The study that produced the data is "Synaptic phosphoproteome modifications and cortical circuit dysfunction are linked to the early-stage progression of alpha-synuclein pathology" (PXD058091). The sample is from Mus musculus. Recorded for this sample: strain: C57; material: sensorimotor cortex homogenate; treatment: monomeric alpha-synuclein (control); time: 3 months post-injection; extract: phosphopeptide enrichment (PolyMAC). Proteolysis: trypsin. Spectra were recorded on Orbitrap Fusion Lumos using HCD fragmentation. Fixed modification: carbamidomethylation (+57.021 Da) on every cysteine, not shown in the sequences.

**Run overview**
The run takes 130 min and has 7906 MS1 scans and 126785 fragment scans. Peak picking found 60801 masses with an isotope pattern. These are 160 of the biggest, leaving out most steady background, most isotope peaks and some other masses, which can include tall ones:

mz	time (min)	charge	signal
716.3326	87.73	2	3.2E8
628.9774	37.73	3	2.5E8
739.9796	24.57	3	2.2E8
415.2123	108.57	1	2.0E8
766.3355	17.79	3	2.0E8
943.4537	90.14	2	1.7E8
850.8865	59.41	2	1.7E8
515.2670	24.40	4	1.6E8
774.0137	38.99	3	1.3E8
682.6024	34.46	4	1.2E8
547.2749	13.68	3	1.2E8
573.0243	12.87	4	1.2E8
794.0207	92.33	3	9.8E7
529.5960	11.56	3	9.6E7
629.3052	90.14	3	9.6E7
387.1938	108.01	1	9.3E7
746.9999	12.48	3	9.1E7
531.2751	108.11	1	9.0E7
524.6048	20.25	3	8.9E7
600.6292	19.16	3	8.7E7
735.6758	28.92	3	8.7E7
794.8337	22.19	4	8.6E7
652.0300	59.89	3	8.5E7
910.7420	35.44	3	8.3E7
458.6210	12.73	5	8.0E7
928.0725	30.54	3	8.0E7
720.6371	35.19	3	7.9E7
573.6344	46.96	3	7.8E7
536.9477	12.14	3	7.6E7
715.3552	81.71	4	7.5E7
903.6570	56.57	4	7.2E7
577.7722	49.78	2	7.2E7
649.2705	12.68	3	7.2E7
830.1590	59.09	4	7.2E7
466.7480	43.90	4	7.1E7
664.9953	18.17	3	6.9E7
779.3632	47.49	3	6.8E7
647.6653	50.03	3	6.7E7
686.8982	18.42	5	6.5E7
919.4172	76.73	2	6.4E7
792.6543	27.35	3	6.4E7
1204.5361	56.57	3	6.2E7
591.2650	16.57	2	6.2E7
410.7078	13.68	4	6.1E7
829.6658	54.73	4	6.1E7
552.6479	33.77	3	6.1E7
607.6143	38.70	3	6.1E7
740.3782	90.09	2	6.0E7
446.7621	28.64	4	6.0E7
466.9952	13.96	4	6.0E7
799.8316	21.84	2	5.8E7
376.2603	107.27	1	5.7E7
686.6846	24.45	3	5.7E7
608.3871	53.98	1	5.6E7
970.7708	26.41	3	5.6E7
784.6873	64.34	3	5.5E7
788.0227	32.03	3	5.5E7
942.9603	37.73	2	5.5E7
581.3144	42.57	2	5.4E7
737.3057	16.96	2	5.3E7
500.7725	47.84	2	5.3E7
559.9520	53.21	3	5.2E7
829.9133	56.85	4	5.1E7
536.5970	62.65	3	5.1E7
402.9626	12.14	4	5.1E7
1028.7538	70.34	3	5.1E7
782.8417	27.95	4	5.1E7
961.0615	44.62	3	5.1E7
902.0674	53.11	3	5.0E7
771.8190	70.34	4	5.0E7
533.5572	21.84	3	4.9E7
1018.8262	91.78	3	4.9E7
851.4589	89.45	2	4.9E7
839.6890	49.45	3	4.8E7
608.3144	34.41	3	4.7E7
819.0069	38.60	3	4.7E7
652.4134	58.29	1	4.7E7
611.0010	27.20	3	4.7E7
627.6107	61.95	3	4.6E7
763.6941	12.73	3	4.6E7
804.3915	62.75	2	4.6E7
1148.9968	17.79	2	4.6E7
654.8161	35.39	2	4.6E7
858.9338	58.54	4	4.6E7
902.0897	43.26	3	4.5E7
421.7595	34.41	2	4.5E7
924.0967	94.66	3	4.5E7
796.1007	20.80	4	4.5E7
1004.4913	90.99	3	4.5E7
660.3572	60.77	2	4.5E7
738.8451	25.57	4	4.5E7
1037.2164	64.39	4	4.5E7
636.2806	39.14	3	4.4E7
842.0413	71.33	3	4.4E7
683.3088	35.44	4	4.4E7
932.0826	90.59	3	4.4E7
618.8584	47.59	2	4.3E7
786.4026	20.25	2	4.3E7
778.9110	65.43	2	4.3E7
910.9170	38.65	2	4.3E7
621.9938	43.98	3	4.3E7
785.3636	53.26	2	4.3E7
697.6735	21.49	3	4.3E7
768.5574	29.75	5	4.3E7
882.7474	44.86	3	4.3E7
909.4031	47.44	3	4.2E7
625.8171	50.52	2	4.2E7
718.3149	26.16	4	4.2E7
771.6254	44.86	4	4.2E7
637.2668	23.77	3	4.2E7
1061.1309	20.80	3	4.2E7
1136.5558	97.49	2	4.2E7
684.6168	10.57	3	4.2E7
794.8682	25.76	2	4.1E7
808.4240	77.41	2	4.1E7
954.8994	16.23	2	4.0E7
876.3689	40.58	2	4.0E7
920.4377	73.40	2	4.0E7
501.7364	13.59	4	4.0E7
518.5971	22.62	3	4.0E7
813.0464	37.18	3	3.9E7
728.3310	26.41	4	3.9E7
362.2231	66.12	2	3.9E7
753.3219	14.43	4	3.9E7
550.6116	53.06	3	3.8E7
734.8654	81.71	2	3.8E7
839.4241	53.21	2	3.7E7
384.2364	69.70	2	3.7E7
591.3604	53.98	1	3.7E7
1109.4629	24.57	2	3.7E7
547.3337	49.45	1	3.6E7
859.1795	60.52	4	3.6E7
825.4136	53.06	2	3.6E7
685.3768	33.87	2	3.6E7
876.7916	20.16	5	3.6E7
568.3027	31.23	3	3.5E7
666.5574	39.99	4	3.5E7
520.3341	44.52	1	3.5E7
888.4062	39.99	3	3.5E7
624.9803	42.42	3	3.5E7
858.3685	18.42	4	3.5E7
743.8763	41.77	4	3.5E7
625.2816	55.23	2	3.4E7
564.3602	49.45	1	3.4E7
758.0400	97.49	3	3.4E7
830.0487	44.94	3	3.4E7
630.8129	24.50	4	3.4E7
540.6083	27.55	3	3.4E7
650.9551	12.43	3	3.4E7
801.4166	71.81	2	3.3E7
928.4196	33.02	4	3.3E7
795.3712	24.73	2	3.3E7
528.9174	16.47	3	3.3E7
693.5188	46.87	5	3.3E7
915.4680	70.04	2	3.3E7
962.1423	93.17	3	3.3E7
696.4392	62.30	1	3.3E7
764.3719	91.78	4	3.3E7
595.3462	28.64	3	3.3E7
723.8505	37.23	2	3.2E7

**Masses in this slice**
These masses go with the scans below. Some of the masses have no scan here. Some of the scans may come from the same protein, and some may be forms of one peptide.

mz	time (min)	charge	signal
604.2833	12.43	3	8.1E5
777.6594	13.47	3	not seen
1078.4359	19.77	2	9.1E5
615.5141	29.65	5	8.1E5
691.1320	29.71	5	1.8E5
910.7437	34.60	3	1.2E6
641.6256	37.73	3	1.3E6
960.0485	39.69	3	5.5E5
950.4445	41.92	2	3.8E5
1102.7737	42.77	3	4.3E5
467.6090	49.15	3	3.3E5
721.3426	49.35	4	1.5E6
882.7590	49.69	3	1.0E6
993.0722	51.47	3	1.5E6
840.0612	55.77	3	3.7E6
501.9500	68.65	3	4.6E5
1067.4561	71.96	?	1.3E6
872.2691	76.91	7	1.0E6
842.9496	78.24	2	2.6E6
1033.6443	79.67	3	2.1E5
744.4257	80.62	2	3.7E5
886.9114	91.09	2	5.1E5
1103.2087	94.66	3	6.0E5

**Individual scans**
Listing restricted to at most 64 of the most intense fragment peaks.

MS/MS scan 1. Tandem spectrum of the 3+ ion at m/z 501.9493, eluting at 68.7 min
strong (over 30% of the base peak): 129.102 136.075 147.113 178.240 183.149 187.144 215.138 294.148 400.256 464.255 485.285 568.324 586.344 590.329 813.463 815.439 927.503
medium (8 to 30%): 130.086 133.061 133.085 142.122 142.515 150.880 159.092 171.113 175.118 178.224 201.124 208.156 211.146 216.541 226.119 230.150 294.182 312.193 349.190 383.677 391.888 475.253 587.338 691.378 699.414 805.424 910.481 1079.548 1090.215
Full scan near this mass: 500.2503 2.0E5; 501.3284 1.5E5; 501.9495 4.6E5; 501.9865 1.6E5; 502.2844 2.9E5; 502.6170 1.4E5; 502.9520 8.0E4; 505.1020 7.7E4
Top hit: KGWLTINNIGIM[Oxidation]K
Est. probability: 0.99
Alternatives: nothing close
Peak labels: y1-H2O at 129.102; y1-NH3 at 130.086; y1 at 147.113; imm W at 159.092; y2-CH4SO at 230.150; y2 at 294.148; y4-CH4SO at 400.256; y4 at 464.255; b4 at 485.285; b5-H2O at 568.324; b5 at 586.344; y6 at 691.378; b6 at 699.414; y7 at 805.424; b7 at 813.463; b8-NH3 at 910.481; b8 at 927.503

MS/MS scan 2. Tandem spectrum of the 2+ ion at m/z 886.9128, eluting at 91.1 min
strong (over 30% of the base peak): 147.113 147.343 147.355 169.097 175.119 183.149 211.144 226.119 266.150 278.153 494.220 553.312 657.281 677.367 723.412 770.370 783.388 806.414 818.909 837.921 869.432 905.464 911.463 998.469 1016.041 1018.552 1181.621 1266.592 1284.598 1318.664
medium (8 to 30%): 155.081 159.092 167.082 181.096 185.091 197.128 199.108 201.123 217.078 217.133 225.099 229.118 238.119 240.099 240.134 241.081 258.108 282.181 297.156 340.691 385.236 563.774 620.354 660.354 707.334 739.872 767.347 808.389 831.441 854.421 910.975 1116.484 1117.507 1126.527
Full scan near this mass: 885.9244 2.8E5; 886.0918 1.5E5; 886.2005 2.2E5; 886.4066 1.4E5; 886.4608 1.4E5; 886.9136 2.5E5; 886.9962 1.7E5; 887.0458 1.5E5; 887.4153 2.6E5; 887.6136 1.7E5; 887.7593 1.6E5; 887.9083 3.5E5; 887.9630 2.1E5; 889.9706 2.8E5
Top hit: T[Phospho]ICHYIVEAGASLMK
Est. probability: 0.99
Alternatives: nothing close
Peak labels: y1 at 147.113; b2-H3PO4 at 197.128; internal EAG-H2O at 240.099; internal EAG at 258.108; y2 at 278.153; b4-H3PO4 at 494.220; b10-H3PO4 2+ at 563.774; b5-H3PO4 at 657.281; y7 at 677.367; y13 2+ at 739.872; b6-H3PO4 at 770.370; y8 at 806.414; precursor-H3PO4 2+ at 837.921; b7-H3PO4 at 869.432; y9 at 905.464; b8-H3PO4 at 998.469; y10 at 1018.552; b10-H3PO4 at 1126.527; y11 at 1181.621; b12-H3PO4 at 1284.598; y12 at 1318.664

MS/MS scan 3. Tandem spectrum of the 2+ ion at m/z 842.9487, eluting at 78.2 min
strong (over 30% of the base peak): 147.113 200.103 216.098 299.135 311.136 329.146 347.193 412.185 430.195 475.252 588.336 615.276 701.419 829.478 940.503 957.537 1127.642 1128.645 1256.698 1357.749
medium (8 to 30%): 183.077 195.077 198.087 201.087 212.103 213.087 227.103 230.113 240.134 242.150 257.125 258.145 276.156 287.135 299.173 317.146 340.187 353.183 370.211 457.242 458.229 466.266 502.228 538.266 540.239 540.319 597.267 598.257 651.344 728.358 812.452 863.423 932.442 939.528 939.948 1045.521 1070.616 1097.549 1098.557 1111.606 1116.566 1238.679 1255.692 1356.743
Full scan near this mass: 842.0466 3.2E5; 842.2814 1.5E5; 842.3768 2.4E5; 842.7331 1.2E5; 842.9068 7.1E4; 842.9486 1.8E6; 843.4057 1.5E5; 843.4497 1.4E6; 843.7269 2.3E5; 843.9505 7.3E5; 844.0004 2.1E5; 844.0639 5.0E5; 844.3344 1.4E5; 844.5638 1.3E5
Top hit: [Acetyl]-ASQTQGIQQLLQAEK
Est. probability: 0.99
Alternatives: nothing close
Peak labels: y1 at 147.113; b2-H2O at 183.077; internal SQ-H2O at 198.087; internal QA at 200.103; b2 at 201.087; internal QT-H2O at 212.103; internal SQ at 216.098; internal QT at 230.113; internal IQ at 242.150; internal QQ at 257.125; y2-H2O at 258.145; y2 at 276.156; internal TQG at 287.135; internal SQT-H2O at 299.135; internal QGI at 299.173; b3-H2O at 311.136; internal SQT at 317.146; b3 at 329.146; y3 at 347.193; internal IQQ at 370.211; b4-H2O at 412.185; b4 at 430.195; y4-H2O at 457.242; y4-NH3 at 458.229; y4 at 475.252; b5-H2O at 540.239; y5 at 588.336; b6-H2O at 597.267; b6 at 615.276; y6 at 701.419; b7 at 728.358; y7-NH3 at 812.452; y7 at 829.478; y8-H2O at 939.528; y8-NH3 at 940.503; y8 at 957.537; y9 at 1070.616; b10 at 1097.549; b10 iso1 at 1098.557; y10 at 1127.642; y10 iso1 at 1128.645; y11-NH3 at 1238.679; y11 at 1255.692; y11 iso1 at 1256.698; y12 at 1356.743

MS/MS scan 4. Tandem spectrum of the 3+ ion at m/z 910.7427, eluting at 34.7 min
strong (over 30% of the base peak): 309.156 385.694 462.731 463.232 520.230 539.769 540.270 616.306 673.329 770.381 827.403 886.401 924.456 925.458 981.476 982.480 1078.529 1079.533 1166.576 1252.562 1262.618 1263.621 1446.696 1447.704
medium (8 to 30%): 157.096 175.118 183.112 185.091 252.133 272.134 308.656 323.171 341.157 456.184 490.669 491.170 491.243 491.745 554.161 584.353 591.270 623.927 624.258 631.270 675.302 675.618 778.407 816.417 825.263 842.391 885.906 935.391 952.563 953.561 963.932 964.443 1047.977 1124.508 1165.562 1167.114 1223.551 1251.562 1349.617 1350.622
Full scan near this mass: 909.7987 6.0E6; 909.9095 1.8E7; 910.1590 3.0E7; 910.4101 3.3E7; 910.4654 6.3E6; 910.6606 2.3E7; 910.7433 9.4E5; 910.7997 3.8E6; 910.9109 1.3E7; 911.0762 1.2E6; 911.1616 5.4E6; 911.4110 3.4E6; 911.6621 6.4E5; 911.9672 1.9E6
Top hit: not identified

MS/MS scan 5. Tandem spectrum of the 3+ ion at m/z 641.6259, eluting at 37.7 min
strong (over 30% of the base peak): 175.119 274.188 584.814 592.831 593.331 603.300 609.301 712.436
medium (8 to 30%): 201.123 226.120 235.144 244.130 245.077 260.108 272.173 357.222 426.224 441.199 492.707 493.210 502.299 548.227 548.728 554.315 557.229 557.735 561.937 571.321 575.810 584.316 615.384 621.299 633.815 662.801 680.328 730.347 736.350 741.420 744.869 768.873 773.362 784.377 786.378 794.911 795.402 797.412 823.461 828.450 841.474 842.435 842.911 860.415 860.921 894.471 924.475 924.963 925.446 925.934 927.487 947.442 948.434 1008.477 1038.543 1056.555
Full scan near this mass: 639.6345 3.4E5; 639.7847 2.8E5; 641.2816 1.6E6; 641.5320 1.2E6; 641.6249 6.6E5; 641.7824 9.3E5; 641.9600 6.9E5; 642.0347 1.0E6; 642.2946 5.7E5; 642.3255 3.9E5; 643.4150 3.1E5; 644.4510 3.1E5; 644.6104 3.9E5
Top hit: none found

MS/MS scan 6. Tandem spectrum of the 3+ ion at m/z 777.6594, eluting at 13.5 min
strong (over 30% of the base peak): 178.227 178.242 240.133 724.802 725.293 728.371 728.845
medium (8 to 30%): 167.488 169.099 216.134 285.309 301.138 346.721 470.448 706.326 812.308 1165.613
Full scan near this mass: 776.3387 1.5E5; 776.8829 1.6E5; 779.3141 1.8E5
Top hit: no reliable match

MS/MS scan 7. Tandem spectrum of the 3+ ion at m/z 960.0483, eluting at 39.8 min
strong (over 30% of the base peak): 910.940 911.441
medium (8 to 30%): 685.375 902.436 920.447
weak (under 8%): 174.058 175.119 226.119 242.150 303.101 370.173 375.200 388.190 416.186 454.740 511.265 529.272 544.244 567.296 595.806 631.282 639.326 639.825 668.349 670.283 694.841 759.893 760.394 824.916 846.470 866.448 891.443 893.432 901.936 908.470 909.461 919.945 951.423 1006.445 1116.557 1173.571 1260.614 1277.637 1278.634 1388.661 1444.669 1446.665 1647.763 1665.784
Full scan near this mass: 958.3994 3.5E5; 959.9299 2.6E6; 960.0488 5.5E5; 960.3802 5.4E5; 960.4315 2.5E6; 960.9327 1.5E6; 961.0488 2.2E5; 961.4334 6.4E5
Top hit: YS[Phospho]DTTDSDPENEPFDEDQHSQITK
Est. probability: 0.15
Alternatives: YSDTTDS[Phospho]DPENEPFDEDQHSQITK, 0.15; YSDT[Phospho]TDSDPENEPFDEDQHSQITK, 0.10; YSDTT[Phospho]DSDPENEPFDEDQHSQITK, 0.10; anything else, 0.50
Same sequence; the site is what is uncertain.
Peak labels (best match): y17-NH3 2+ at 1006.445; y12 at 1444.669

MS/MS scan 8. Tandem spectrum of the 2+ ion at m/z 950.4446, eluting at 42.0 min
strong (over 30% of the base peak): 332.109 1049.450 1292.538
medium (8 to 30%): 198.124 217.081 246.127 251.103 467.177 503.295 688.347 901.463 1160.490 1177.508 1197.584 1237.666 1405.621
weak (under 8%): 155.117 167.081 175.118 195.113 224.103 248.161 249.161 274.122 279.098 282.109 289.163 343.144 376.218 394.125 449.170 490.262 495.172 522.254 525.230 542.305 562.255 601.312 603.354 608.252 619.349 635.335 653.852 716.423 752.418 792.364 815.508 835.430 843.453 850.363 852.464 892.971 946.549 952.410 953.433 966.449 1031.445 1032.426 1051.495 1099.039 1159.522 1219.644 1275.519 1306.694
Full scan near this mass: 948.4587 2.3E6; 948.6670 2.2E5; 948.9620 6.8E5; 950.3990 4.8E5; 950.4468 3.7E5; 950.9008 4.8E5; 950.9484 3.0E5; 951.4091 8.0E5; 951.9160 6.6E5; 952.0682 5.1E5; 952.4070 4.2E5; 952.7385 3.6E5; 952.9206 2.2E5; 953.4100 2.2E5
Top hit: IS[Phospho]SKS[Phospho]PGHMVILNQTK
Est. probability: 0.50
Alternatives: ISS[Phospho]KS[Phospho]PGHMVILNQTK, 0.45
Same sequence; the site is what is uncertain.
Peak labels (best match): y2 at 248.161; y3 at 376.218; y4 at 490.262; y9 2+ at 542.305; y5 at 603.354; y11 2+ at 619.349; y12-H3PO4 2+ at 653.852; y6 at 716.423; y7 at 815.508; precursor-H3PO4 2+ at 901.463; y8 at 946.549; y11-H2O at 1219.644; y11 at 1237.666; y12-H3PO4 at 1306.694
Probably co-isolated: TDDYLDQPCCETINR, charge 2, m/z 950.40; its peaks: y1 at 175.118; b2 at 217.081; y2 at 289.163; b3 at 332.109; b4 at 495.172; y4 at 503.295; y6 at 792.364; y8 at 1049.450; y9 at 1177.508; y10 at 1292.538; y11 at 1405.621

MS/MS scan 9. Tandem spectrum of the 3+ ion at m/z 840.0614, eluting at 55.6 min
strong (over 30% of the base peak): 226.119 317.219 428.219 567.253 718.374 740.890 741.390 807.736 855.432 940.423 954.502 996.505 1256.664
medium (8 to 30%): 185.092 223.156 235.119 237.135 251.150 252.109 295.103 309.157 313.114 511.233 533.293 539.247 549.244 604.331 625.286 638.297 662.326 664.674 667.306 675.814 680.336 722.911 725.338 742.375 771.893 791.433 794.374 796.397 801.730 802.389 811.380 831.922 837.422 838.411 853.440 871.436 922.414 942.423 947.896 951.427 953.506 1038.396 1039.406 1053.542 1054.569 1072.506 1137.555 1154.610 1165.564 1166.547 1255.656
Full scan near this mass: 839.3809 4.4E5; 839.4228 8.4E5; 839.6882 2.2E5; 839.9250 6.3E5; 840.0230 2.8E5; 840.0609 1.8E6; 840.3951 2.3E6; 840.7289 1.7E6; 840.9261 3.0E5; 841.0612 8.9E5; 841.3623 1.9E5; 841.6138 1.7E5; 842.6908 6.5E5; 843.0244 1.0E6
Top hit: S[Phospho]SSSVHLMEPQTTVVHNATDGIK
Est. probability: 0.55
Alternatives: SS[Phospho]SSVHLMEPQTTVVHNATDGIK, 0.15; SSSS[Phospho]VHLMEPQTTVVHNATDGIK, 0.15; SSS[Phospho]SVHLMEPQTTVVHNATDGIK, 0.10
Same sequence; the site is what is uncertain.
Peak labels (best match): internal HL-CO at 223.156; internal PQ at 226.119; internal VH at 237.135; internal HL at 251.150; internal HN at 252.109; y3 at 317.219; y8 2+ at 428.219; internal HLME at 511.233; y5 at 533.293; b6-H3PO4 at 567.253; y6 at 604.331; b7-H3PO4 at 680.336; y7 at 718.374; y14 2+ at 740.890; y14 2+ iso1 at 741.390; b8-H3PO4 at 811.380; y8-H2O at 837.422; y8-NH3 at 838.411; y8 at 855.432; b9-H3PO4 at 940.423; y9 at 954.502; b9 at 1038.396; b9 iso1 at 1039.406; b22-H3PO4 2+ at 1137.555; y11 at 1154.610; y12 at 1255.656

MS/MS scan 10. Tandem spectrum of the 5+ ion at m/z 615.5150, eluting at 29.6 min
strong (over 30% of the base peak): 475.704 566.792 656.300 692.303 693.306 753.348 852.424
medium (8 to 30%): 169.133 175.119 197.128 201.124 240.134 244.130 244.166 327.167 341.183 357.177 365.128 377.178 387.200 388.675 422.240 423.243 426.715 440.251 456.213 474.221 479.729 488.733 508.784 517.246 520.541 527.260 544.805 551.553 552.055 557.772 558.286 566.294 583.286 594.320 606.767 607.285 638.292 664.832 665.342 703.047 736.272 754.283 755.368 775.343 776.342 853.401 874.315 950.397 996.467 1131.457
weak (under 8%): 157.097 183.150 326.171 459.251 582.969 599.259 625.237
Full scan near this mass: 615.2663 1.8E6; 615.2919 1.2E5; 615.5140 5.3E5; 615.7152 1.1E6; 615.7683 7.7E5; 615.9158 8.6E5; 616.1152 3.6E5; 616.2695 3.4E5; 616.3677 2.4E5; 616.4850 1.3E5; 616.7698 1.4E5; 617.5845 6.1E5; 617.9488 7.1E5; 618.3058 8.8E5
Top hit: ESKEPTQKPSPHPVKPLTAAPVEAS[Phospho]PDR
Est. probability: 0.90
Alternatives: nothing close
Peak labels: y1 at 175.119; internal AAP at 240.134; internal TAA at 244.130; internal PVE at 326.171; b3-H2O at 327.167; internal TAAP at 341.183; y3 at 387.200; y8-H3PO4 2+ at 426.715; b4-H2O at 456.213; b4 at 474.221; y8 2+ at 475.704; y5-H3PO4 at 527.260; y5 at 625.237; y6-H3PO4 at 656.300; b12-H2O 2+ at 664.832; y6-H2O at 736.272; y6 at 754.283; y7-H3PO4 at 755.368; y8-H3PO4 at 852.424; y8 at 950.397

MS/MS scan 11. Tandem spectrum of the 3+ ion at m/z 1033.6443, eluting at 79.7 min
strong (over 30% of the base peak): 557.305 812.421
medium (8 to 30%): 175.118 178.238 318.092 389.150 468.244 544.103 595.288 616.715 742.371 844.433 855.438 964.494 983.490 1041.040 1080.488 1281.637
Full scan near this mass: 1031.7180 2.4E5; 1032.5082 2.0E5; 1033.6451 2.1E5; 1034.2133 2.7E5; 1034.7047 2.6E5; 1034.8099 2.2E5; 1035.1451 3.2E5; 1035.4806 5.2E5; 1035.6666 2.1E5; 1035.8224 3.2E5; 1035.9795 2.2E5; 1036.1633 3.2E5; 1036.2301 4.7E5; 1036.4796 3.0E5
Top hit: unidentified

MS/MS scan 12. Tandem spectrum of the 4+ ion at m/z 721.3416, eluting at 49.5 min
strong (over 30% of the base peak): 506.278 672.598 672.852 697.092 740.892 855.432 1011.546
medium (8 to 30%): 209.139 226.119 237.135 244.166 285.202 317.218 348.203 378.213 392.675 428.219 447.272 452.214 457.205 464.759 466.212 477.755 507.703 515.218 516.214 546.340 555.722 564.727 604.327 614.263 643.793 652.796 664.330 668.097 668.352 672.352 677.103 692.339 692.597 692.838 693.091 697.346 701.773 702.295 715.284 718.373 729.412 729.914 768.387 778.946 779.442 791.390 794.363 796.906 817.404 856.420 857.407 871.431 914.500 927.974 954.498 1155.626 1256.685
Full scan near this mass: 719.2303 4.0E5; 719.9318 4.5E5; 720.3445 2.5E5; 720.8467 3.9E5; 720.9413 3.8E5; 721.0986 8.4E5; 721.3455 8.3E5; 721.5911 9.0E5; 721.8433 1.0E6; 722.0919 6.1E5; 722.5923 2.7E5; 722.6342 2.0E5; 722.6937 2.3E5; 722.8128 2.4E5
Top hit: RKS[Phospho]S[Phospho]SSVHLMEPQTTVVHNATDGIK
Est. probability: 0.20
Alternatives: RKS[Phospho]SSS[Phospho]VHLMEPQTTVVHNATDGIK, 0.20; RKS[Phospho]SS[Phospho]SVHLMEPQTTVVHNATDGIK, 0.15; RKSS[Phospho]SS[Phospho]VHLMEPQTTVVHNATDGIK, 0.10; anything else, 0.35
Same sequence; the site is what is uncertain.
Peak labels (best match): b2 at 285.202; y3 at 317.218; y8 2+ at 428.219; b8-H3PO4 2+ at 466.212; y9 2+ at 477.755; y6 at 604.327; b11-H3PO4 2+ at 652.796; y7 at 718.373; y14 2+ at 740.892; b7-H3PO4 at 794.363; y15-NH3 2+ at 796.906; y8 at 855.432; y9 at 954.498

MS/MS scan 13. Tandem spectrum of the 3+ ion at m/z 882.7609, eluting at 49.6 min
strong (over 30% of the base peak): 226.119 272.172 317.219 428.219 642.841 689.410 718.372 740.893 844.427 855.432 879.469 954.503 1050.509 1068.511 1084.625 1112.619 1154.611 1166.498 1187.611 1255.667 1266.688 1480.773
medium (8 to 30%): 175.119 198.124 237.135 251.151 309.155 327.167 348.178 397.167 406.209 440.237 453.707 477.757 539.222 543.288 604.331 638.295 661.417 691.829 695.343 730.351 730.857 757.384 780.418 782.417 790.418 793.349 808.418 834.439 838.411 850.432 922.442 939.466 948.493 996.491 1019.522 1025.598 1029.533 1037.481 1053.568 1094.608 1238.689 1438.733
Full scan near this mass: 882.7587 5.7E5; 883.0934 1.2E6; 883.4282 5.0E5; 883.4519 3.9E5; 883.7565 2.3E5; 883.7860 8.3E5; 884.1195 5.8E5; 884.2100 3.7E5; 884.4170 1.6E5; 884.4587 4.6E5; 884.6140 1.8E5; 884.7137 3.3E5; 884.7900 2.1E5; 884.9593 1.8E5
Top hit: KS[Phospho]SSSVHLMEPQTTVVHNATDGIK
Est. probability: 0.35
Alternatives: KSSSS[Phospho]VHLMEPQTTVVHNATDGIK, 0.25; KSSS[Phospho]SVHLMEPQTTVVHNATDGIK, 0.20; KSS[Phospho]SSVHLMEPQTTVVHNATDGIK, 0.20
Same sequence; the site is what is uncertain.
Peak labels (best match): b2-H3PO4 at 198.124; internal PQT-H2O at 309.155; y3 at 317.219; internal PQT at 327.167; b7-H3PO4 2+ at 348.178; b7 2+ at 397.167; y8 2+ at 428.219; b8 2+ at 453.707; y9 2+ at 477.757; y6 at 604.331; b7-H3PO4 at 695.343; y7 at 718.372; y14 2+ at 740.893; y8-NH3 at 838.411; y8 at 855.432; b9-H3PO4 at 939.466; y9 at 954.503; y10 at 1053.568; b10-H3PO4 at 1068.511; y11 at 1154.611; b10 at 1166.498; y12 at 1255.667; y14 at 1480.773

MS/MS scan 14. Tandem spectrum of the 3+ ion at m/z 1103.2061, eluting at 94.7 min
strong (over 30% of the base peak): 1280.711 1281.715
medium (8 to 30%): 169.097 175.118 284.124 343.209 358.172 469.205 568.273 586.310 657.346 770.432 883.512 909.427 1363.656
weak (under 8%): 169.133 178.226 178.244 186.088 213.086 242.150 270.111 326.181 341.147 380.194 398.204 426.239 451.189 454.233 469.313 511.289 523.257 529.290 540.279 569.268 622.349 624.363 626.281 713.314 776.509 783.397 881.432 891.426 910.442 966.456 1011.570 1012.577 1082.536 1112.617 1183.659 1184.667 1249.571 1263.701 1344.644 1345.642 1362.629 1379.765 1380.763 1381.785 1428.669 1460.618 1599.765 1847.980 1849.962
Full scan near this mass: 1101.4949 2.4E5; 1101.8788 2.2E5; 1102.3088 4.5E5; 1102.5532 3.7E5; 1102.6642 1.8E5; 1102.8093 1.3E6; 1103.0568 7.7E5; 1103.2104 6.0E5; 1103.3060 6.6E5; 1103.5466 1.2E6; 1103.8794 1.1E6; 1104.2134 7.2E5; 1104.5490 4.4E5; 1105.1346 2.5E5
Top hit: T[Phospho]LDGEAGSPVGPDALPADGQVPATQLLAGWPAR
Est. probability: 0.55
Alternatives: TLDGEAGS[Phospho]PVGPDALPADGQVPATQLLAGWPAR, 0.45
Same sequence; the site is what is uncertain.
Peak labels (best match): internal PA at 169.097; y1 at 175.118; internal GQ at 186.088; internal PD at 213.086; internal QL at 242.150; internal GPD at 270.111; internal PDA at 284.124; y3-NH3 at 326.181; internal GPDA at 341.147; y3 at 343.209; internal PATQ at 398.204; internal PADGQ at 469.205; internal PATQL at 511.289; y4 at 529.290; internal PADGQV at 568.273; y5 at 586.310; b7-H3PO4 at 626.281; y6 at 657.346; b8-H3PO4 at 713.314; y7 at 770.432; y8 at 883.512; b10-H3PO4 at 909.427; b11-H3PO4 at 966.456; y9 at 1011.570; y9 iso1 at 1012.577; y10 at 1112.617; y11 at 1183.659; y11 iso1 at 1184.667; b14-H3PO4 at 1249.571; y12-NH3 at 1263.701; y12 at 1280.711; y12 iso1 at 1281.715; y13 at 1379.765; y13 iso1 at 1380.763; b15 at 1460.618; y18 at 1847.980

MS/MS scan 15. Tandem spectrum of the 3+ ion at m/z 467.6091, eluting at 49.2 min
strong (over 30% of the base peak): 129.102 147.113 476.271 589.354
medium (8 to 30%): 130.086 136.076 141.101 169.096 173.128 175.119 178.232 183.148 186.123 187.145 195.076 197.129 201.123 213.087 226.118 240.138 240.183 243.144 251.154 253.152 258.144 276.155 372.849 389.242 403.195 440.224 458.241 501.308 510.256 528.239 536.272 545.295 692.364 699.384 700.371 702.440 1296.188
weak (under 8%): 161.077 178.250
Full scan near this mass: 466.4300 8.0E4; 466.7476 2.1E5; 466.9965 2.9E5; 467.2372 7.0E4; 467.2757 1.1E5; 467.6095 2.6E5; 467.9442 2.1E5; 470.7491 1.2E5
Top hit: NKLQSQLLSIEK
Est. probability: 0.99
Alternatives: nothing close
Peak labels: y1-H2O at 129.102; y1-NH3 at 130.086; y1 at 147.113; b2-NH3 at 226.118; b2 at 243.144; y2-H2O at 258.144; y2 at 276.155; y3 at 389.242; y4 at 476.271; y5 at 589.354; b6 at 699.384; y6 at 702.440

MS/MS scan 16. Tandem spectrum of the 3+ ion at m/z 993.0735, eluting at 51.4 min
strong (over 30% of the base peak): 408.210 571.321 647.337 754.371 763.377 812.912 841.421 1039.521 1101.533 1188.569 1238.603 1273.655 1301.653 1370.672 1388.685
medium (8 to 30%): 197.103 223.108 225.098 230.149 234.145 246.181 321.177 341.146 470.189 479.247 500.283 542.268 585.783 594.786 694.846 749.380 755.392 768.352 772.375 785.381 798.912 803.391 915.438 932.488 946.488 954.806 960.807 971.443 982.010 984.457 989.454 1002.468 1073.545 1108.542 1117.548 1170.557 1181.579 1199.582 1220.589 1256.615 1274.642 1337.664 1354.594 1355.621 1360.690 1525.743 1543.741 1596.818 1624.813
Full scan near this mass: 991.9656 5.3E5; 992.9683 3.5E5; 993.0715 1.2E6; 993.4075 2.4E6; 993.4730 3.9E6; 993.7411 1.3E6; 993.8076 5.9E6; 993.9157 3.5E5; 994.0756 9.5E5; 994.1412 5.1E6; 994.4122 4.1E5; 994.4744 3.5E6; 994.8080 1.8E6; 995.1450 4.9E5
Top hit: YS[Phospho]DTTDSDPENEPFDEDQHSQITKV
Est. probability: 0.15
Alternatives: YSDTTDS[Phospho]DPENEPFDEDQHSQITKV, 0.10; YSDTTDSDPENEPFDEDQHS[Phospho]QITKV, 0.10; YSDT[Phospho]TDSDPENEPFDEDQHSQITKV, 0.10; anything else, 0.55
Same sequence; the site is what is uncertain.
Peak labels (best match): y2 at 246.181; y13-H2O 2+ at 763.377; y13 2+ at 772.375; y13-H2O at 1525.743; y13 at 1543.741

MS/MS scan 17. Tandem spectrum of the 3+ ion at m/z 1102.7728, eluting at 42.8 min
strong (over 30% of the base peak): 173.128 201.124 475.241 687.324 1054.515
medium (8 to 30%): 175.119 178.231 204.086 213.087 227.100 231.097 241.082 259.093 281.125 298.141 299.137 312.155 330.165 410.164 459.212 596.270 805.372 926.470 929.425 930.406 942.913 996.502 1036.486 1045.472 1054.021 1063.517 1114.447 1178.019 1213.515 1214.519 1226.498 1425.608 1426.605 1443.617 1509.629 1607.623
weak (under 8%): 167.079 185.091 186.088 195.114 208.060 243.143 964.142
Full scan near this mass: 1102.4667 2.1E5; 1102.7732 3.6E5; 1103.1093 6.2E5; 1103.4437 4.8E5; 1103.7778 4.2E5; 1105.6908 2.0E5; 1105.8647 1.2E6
Top hit: TVEEPSNPEASSSTSVT[Phospho]PDVS[Phospho]DNEPDHYR
Est. probability: 0.25
Alternatives: TVEEPSNPEASSSTS[Phospho]VTPDVS[Phospho]DNEPDHYR, 0.10; TVEEPSNPEAS[Phospho]SSTSVTPDVS[Phospho]DNEPDHYR, 0.10; TVEEPSNPEASS[Phospho]STSVTPDVS[Phospho]DNEPDHYR, 0.10; anything else, 0.45
Same sequence; the site is what is uncertain.
Peak labels (best match): a2 at 173.128; y1 at 175.119; internal PS at 185.091; b2 at 201.124; internal PD at 213.087; internal EE-CO at 231.097; internal EE-H2O at 241.082; internal EE at 259.093; internal PSN-H2O at 281.125; internal PEA at 298.141; internal PSN at 299.137; b3-H2O at 312.155; b3 at 330.165; b4 at 459.212; y3 at 475.241; internal PSNPEA at 596.270; y5 at 687.324; y7 at 930.406; y9-H3PO4 at 1114.447; y10-H3PO4 at 1213.515; y10-H3PO4 iso1 at 1214.519; y22-H3PO4 2+ at 1226.498; y12-H3PO4 at 1425.608; y12-H3PO4 iso1 at 1426.605

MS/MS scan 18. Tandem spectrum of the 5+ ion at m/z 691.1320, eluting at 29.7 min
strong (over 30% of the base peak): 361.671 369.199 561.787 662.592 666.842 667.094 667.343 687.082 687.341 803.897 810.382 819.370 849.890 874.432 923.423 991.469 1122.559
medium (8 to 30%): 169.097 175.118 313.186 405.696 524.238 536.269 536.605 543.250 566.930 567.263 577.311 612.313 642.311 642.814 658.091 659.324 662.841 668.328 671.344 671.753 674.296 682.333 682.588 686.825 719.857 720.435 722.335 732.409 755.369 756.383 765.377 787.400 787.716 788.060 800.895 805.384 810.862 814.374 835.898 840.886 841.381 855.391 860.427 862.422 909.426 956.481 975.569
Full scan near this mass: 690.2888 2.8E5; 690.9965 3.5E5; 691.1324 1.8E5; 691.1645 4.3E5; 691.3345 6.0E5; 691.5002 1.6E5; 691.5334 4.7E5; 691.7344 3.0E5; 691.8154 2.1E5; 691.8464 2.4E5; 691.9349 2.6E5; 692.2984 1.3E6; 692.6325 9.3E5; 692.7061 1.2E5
Top hit: RRS[Phospho]LEPSENVHGAGGAFPASQTPSKPASADGHR
Est. probability: 0.90
Alternatives: nothing close
Peak labels: internal PA at 169.097; y1 at 175.118; internal PSK at 313.186; b5 2+ at 361.671; y3 at 369.199; y8 2+ at 405.696; b14 3+ at 524.238; y16 3+ at 536.269; y16 3+ iso1 at 536.605; b15 3+ at 543.250; y11 2+ at 561.787; b16 3+ at 566.930; b16 3+ iso1 at 567.263; y12 2+ at 612.313; y13-H2O 2+ at 667.343; y14 2+ at 719.857; b5 at 722.335; y15 2+ at 755.369; b15-H3PO4 2+ at 765.377; b16-H3PO4 2+ at 800.895; y16 2+ at 803.897; y8 at 810.382; b15 2+ at 814.374; b16-H2O 2+ at 840.886; b16-NH3 2+ at 841.381; b16 2+ at 849.890; b17-H3PO4 2+ at 874.432; b17 2+ at 923.423; y30 3+ at 991.469; y11 at 1122.559

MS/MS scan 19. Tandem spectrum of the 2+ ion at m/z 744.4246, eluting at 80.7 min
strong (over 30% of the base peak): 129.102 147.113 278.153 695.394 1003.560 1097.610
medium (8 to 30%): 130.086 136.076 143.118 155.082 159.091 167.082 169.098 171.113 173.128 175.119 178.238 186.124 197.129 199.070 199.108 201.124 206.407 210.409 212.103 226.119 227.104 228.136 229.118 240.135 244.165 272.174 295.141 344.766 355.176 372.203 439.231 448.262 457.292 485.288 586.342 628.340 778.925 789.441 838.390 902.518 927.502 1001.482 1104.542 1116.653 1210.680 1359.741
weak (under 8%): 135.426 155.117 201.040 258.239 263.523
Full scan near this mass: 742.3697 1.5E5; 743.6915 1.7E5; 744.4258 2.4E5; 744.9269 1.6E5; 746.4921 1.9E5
Against scan 1, this peptide measures about 15.99 Da lighter. Recurring here: that scan's b4, b5, b8 and y1. Moved by the same mass: scan 1's y2 to 278.153, y4 to 448.262, y7 to 789.441.
Top hit: KGWLTINNIGIMK
Est. probability: 0.99
Alternatives: nothing close
Peak labels: y1-H2O at 129.102; y1-NH3 at 130.086; internal IG-CO at 143.118; y1 at 147.113; imm W at 159.091; b2-NH3 at 169.098; internal IG at 171.113; b2 at 186.124; internal IN at 228.136; y2 at 278.153; b3-NH3 at 355.176; b3 at 372.203; y4 at 448.262; a4 at 457.292; b4 at 485.288; b5 at 586.342; y7 at 789.441; y8 at 902.518; b8 at 927.502; y9 at 1003.560; b10 at 1097.610; y10 at 1116.653; b11 at 1210.680; y12 at 1359.741

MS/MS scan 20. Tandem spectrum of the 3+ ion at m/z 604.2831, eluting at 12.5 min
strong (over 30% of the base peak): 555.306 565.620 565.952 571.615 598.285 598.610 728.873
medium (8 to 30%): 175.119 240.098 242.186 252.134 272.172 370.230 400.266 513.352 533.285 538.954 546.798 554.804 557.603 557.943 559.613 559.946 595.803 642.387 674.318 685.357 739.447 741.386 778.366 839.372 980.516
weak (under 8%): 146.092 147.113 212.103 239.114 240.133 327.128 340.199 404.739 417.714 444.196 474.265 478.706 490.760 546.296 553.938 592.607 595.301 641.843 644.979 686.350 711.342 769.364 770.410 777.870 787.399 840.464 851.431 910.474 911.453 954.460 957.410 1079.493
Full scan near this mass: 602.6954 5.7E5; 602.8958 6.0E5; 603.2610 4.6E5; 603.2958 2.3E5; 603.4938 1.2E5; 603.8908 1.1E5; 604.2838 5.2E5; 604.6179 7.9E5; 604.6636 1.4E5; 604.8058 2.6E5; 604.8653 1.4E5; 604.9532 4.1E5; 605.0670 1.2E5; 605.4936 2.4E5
Top hit: QQSSSSKGDS[Phospho]PELKPR
Est. probability: 0.99
Alternatives: nothing close
Peak labels: y1 at 175.119; b2-H2O at 239.114; b2-NH3 at 240.098; internal LK at 242.186; y2 at 272.172; b3-NH3 at 327.128; y6 2+ at 370.230; y3 at 400.266; y7-H3PO4 2+ at 404.739; b9-H2O 2+ at 444.196; y9-H3PO4 2+ at 490.760; y4 at 513.352; y10-H3PO4 2+ at 554.804; precursor-H3PO4 3+ at 571.615; precursor-H2O 3+ at 598.285; precursor-NH3 3+ at 598.610; y12-H3PO4 2+ at 641.843; y5 at 642.387; y13-H3PO4 2+ at 685.357; y14-H3PO4 2+ at 728.873; y6 at 739.447; y14 2+ at 777.870; y14 2+ iso1 at 778.366; y9-H3PO4 at 980.516

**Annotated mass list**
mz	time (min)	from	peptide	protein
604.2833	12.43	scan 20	QQSSSSKGDS[Phospho]PELKPR	Dab2ip
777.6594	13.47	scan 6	no label	-
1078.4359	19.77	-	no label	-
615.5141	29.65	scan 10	ESKEPTQKPSPHPVKPLTAAPVEAS[Phospho]PDR	Rab11fip5
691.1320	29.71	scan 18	RRS[Phospho]LEPSENVHGAGGAFPASQTPSKPASADGHR	Src
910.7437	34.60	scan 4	no label	-
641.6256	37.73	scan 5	no label	-
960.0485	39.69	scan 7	YS[Phospho]DTTDSDPENEPFDEDQHSQITK (only a guess)	Pten, if the peptide is right
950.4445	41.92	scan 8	IS[Phospho]SKS[Phospho]PGHMVILNQTK (site uncertain)	Sltm
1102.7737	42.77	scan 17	TVEEPSNPEASSSTSVT[Phospho]PDVS[Phospho]DNEPDHYR (only a guess)	Pten, if the peptide is right
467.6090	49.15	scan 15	NKLQSQLLSIEK	Dnm1
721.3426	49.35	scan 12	RKS[Phospho]S[Phospho]SSVHLMEPQTTVVHNATDGIK (only a guess)	Camk2g, if the peptide is right
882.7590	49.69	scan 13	KS[Phospho]SSSVHLMEPQTTVVHNATDGIK (site uncertain)	Camk2g
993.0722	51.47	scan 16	YS[Phospho]DTTDSDPENEPFDEDQHSQITKV (only a guess)	Pten, if the peptide is right
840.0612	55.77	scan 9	S[Phospho]SSSVHLMEPQTTVVHNATDGIK (site uncertain)	Camk2g
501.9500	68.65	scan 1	KGWLTINNIGIM[Oxidation]K	Dnm1
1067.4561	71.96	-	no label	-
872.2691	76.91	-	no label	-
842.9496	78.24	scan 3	[Acetyl]-ASQTQGIQQLLQAEK	Atp6v1g2
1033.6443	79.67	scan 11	no label	-
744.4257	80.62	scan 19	KGWLTINNIGIMK	Dnm1
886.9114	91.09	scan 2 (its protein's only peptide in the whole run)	T[Phospho]ICHYIVEAGASLMK	Dgkz (rests on one peptide)
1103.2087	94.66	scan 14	T[Phospho]LDGEAGSPVGPDALPADGQVPATQLLAGWPAR (site uncertain)	Dab2ip

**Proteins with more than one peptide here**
- Scans 1, 15 and 19: 2 peptides of Dynamin-1 (Dnm1, P39053). These scans cover residues 298-309 and 523-535 of its 867 residues.
- Scans 9 and 13: 2 peptides of Calcium/calmodulin-dependent protein kinase II gamma (Camk2g, A0A286YCB8). These scans cover residues 160-183 of its 224 residues. Scan 12 may belong here too.
- Scans 14 and 20: 2 peptides of Disabled homolog 2-interacting protein (Dab2ip, Q3UHC7). These scans cover residues 756-788 and 969-984 of its 1189 residues.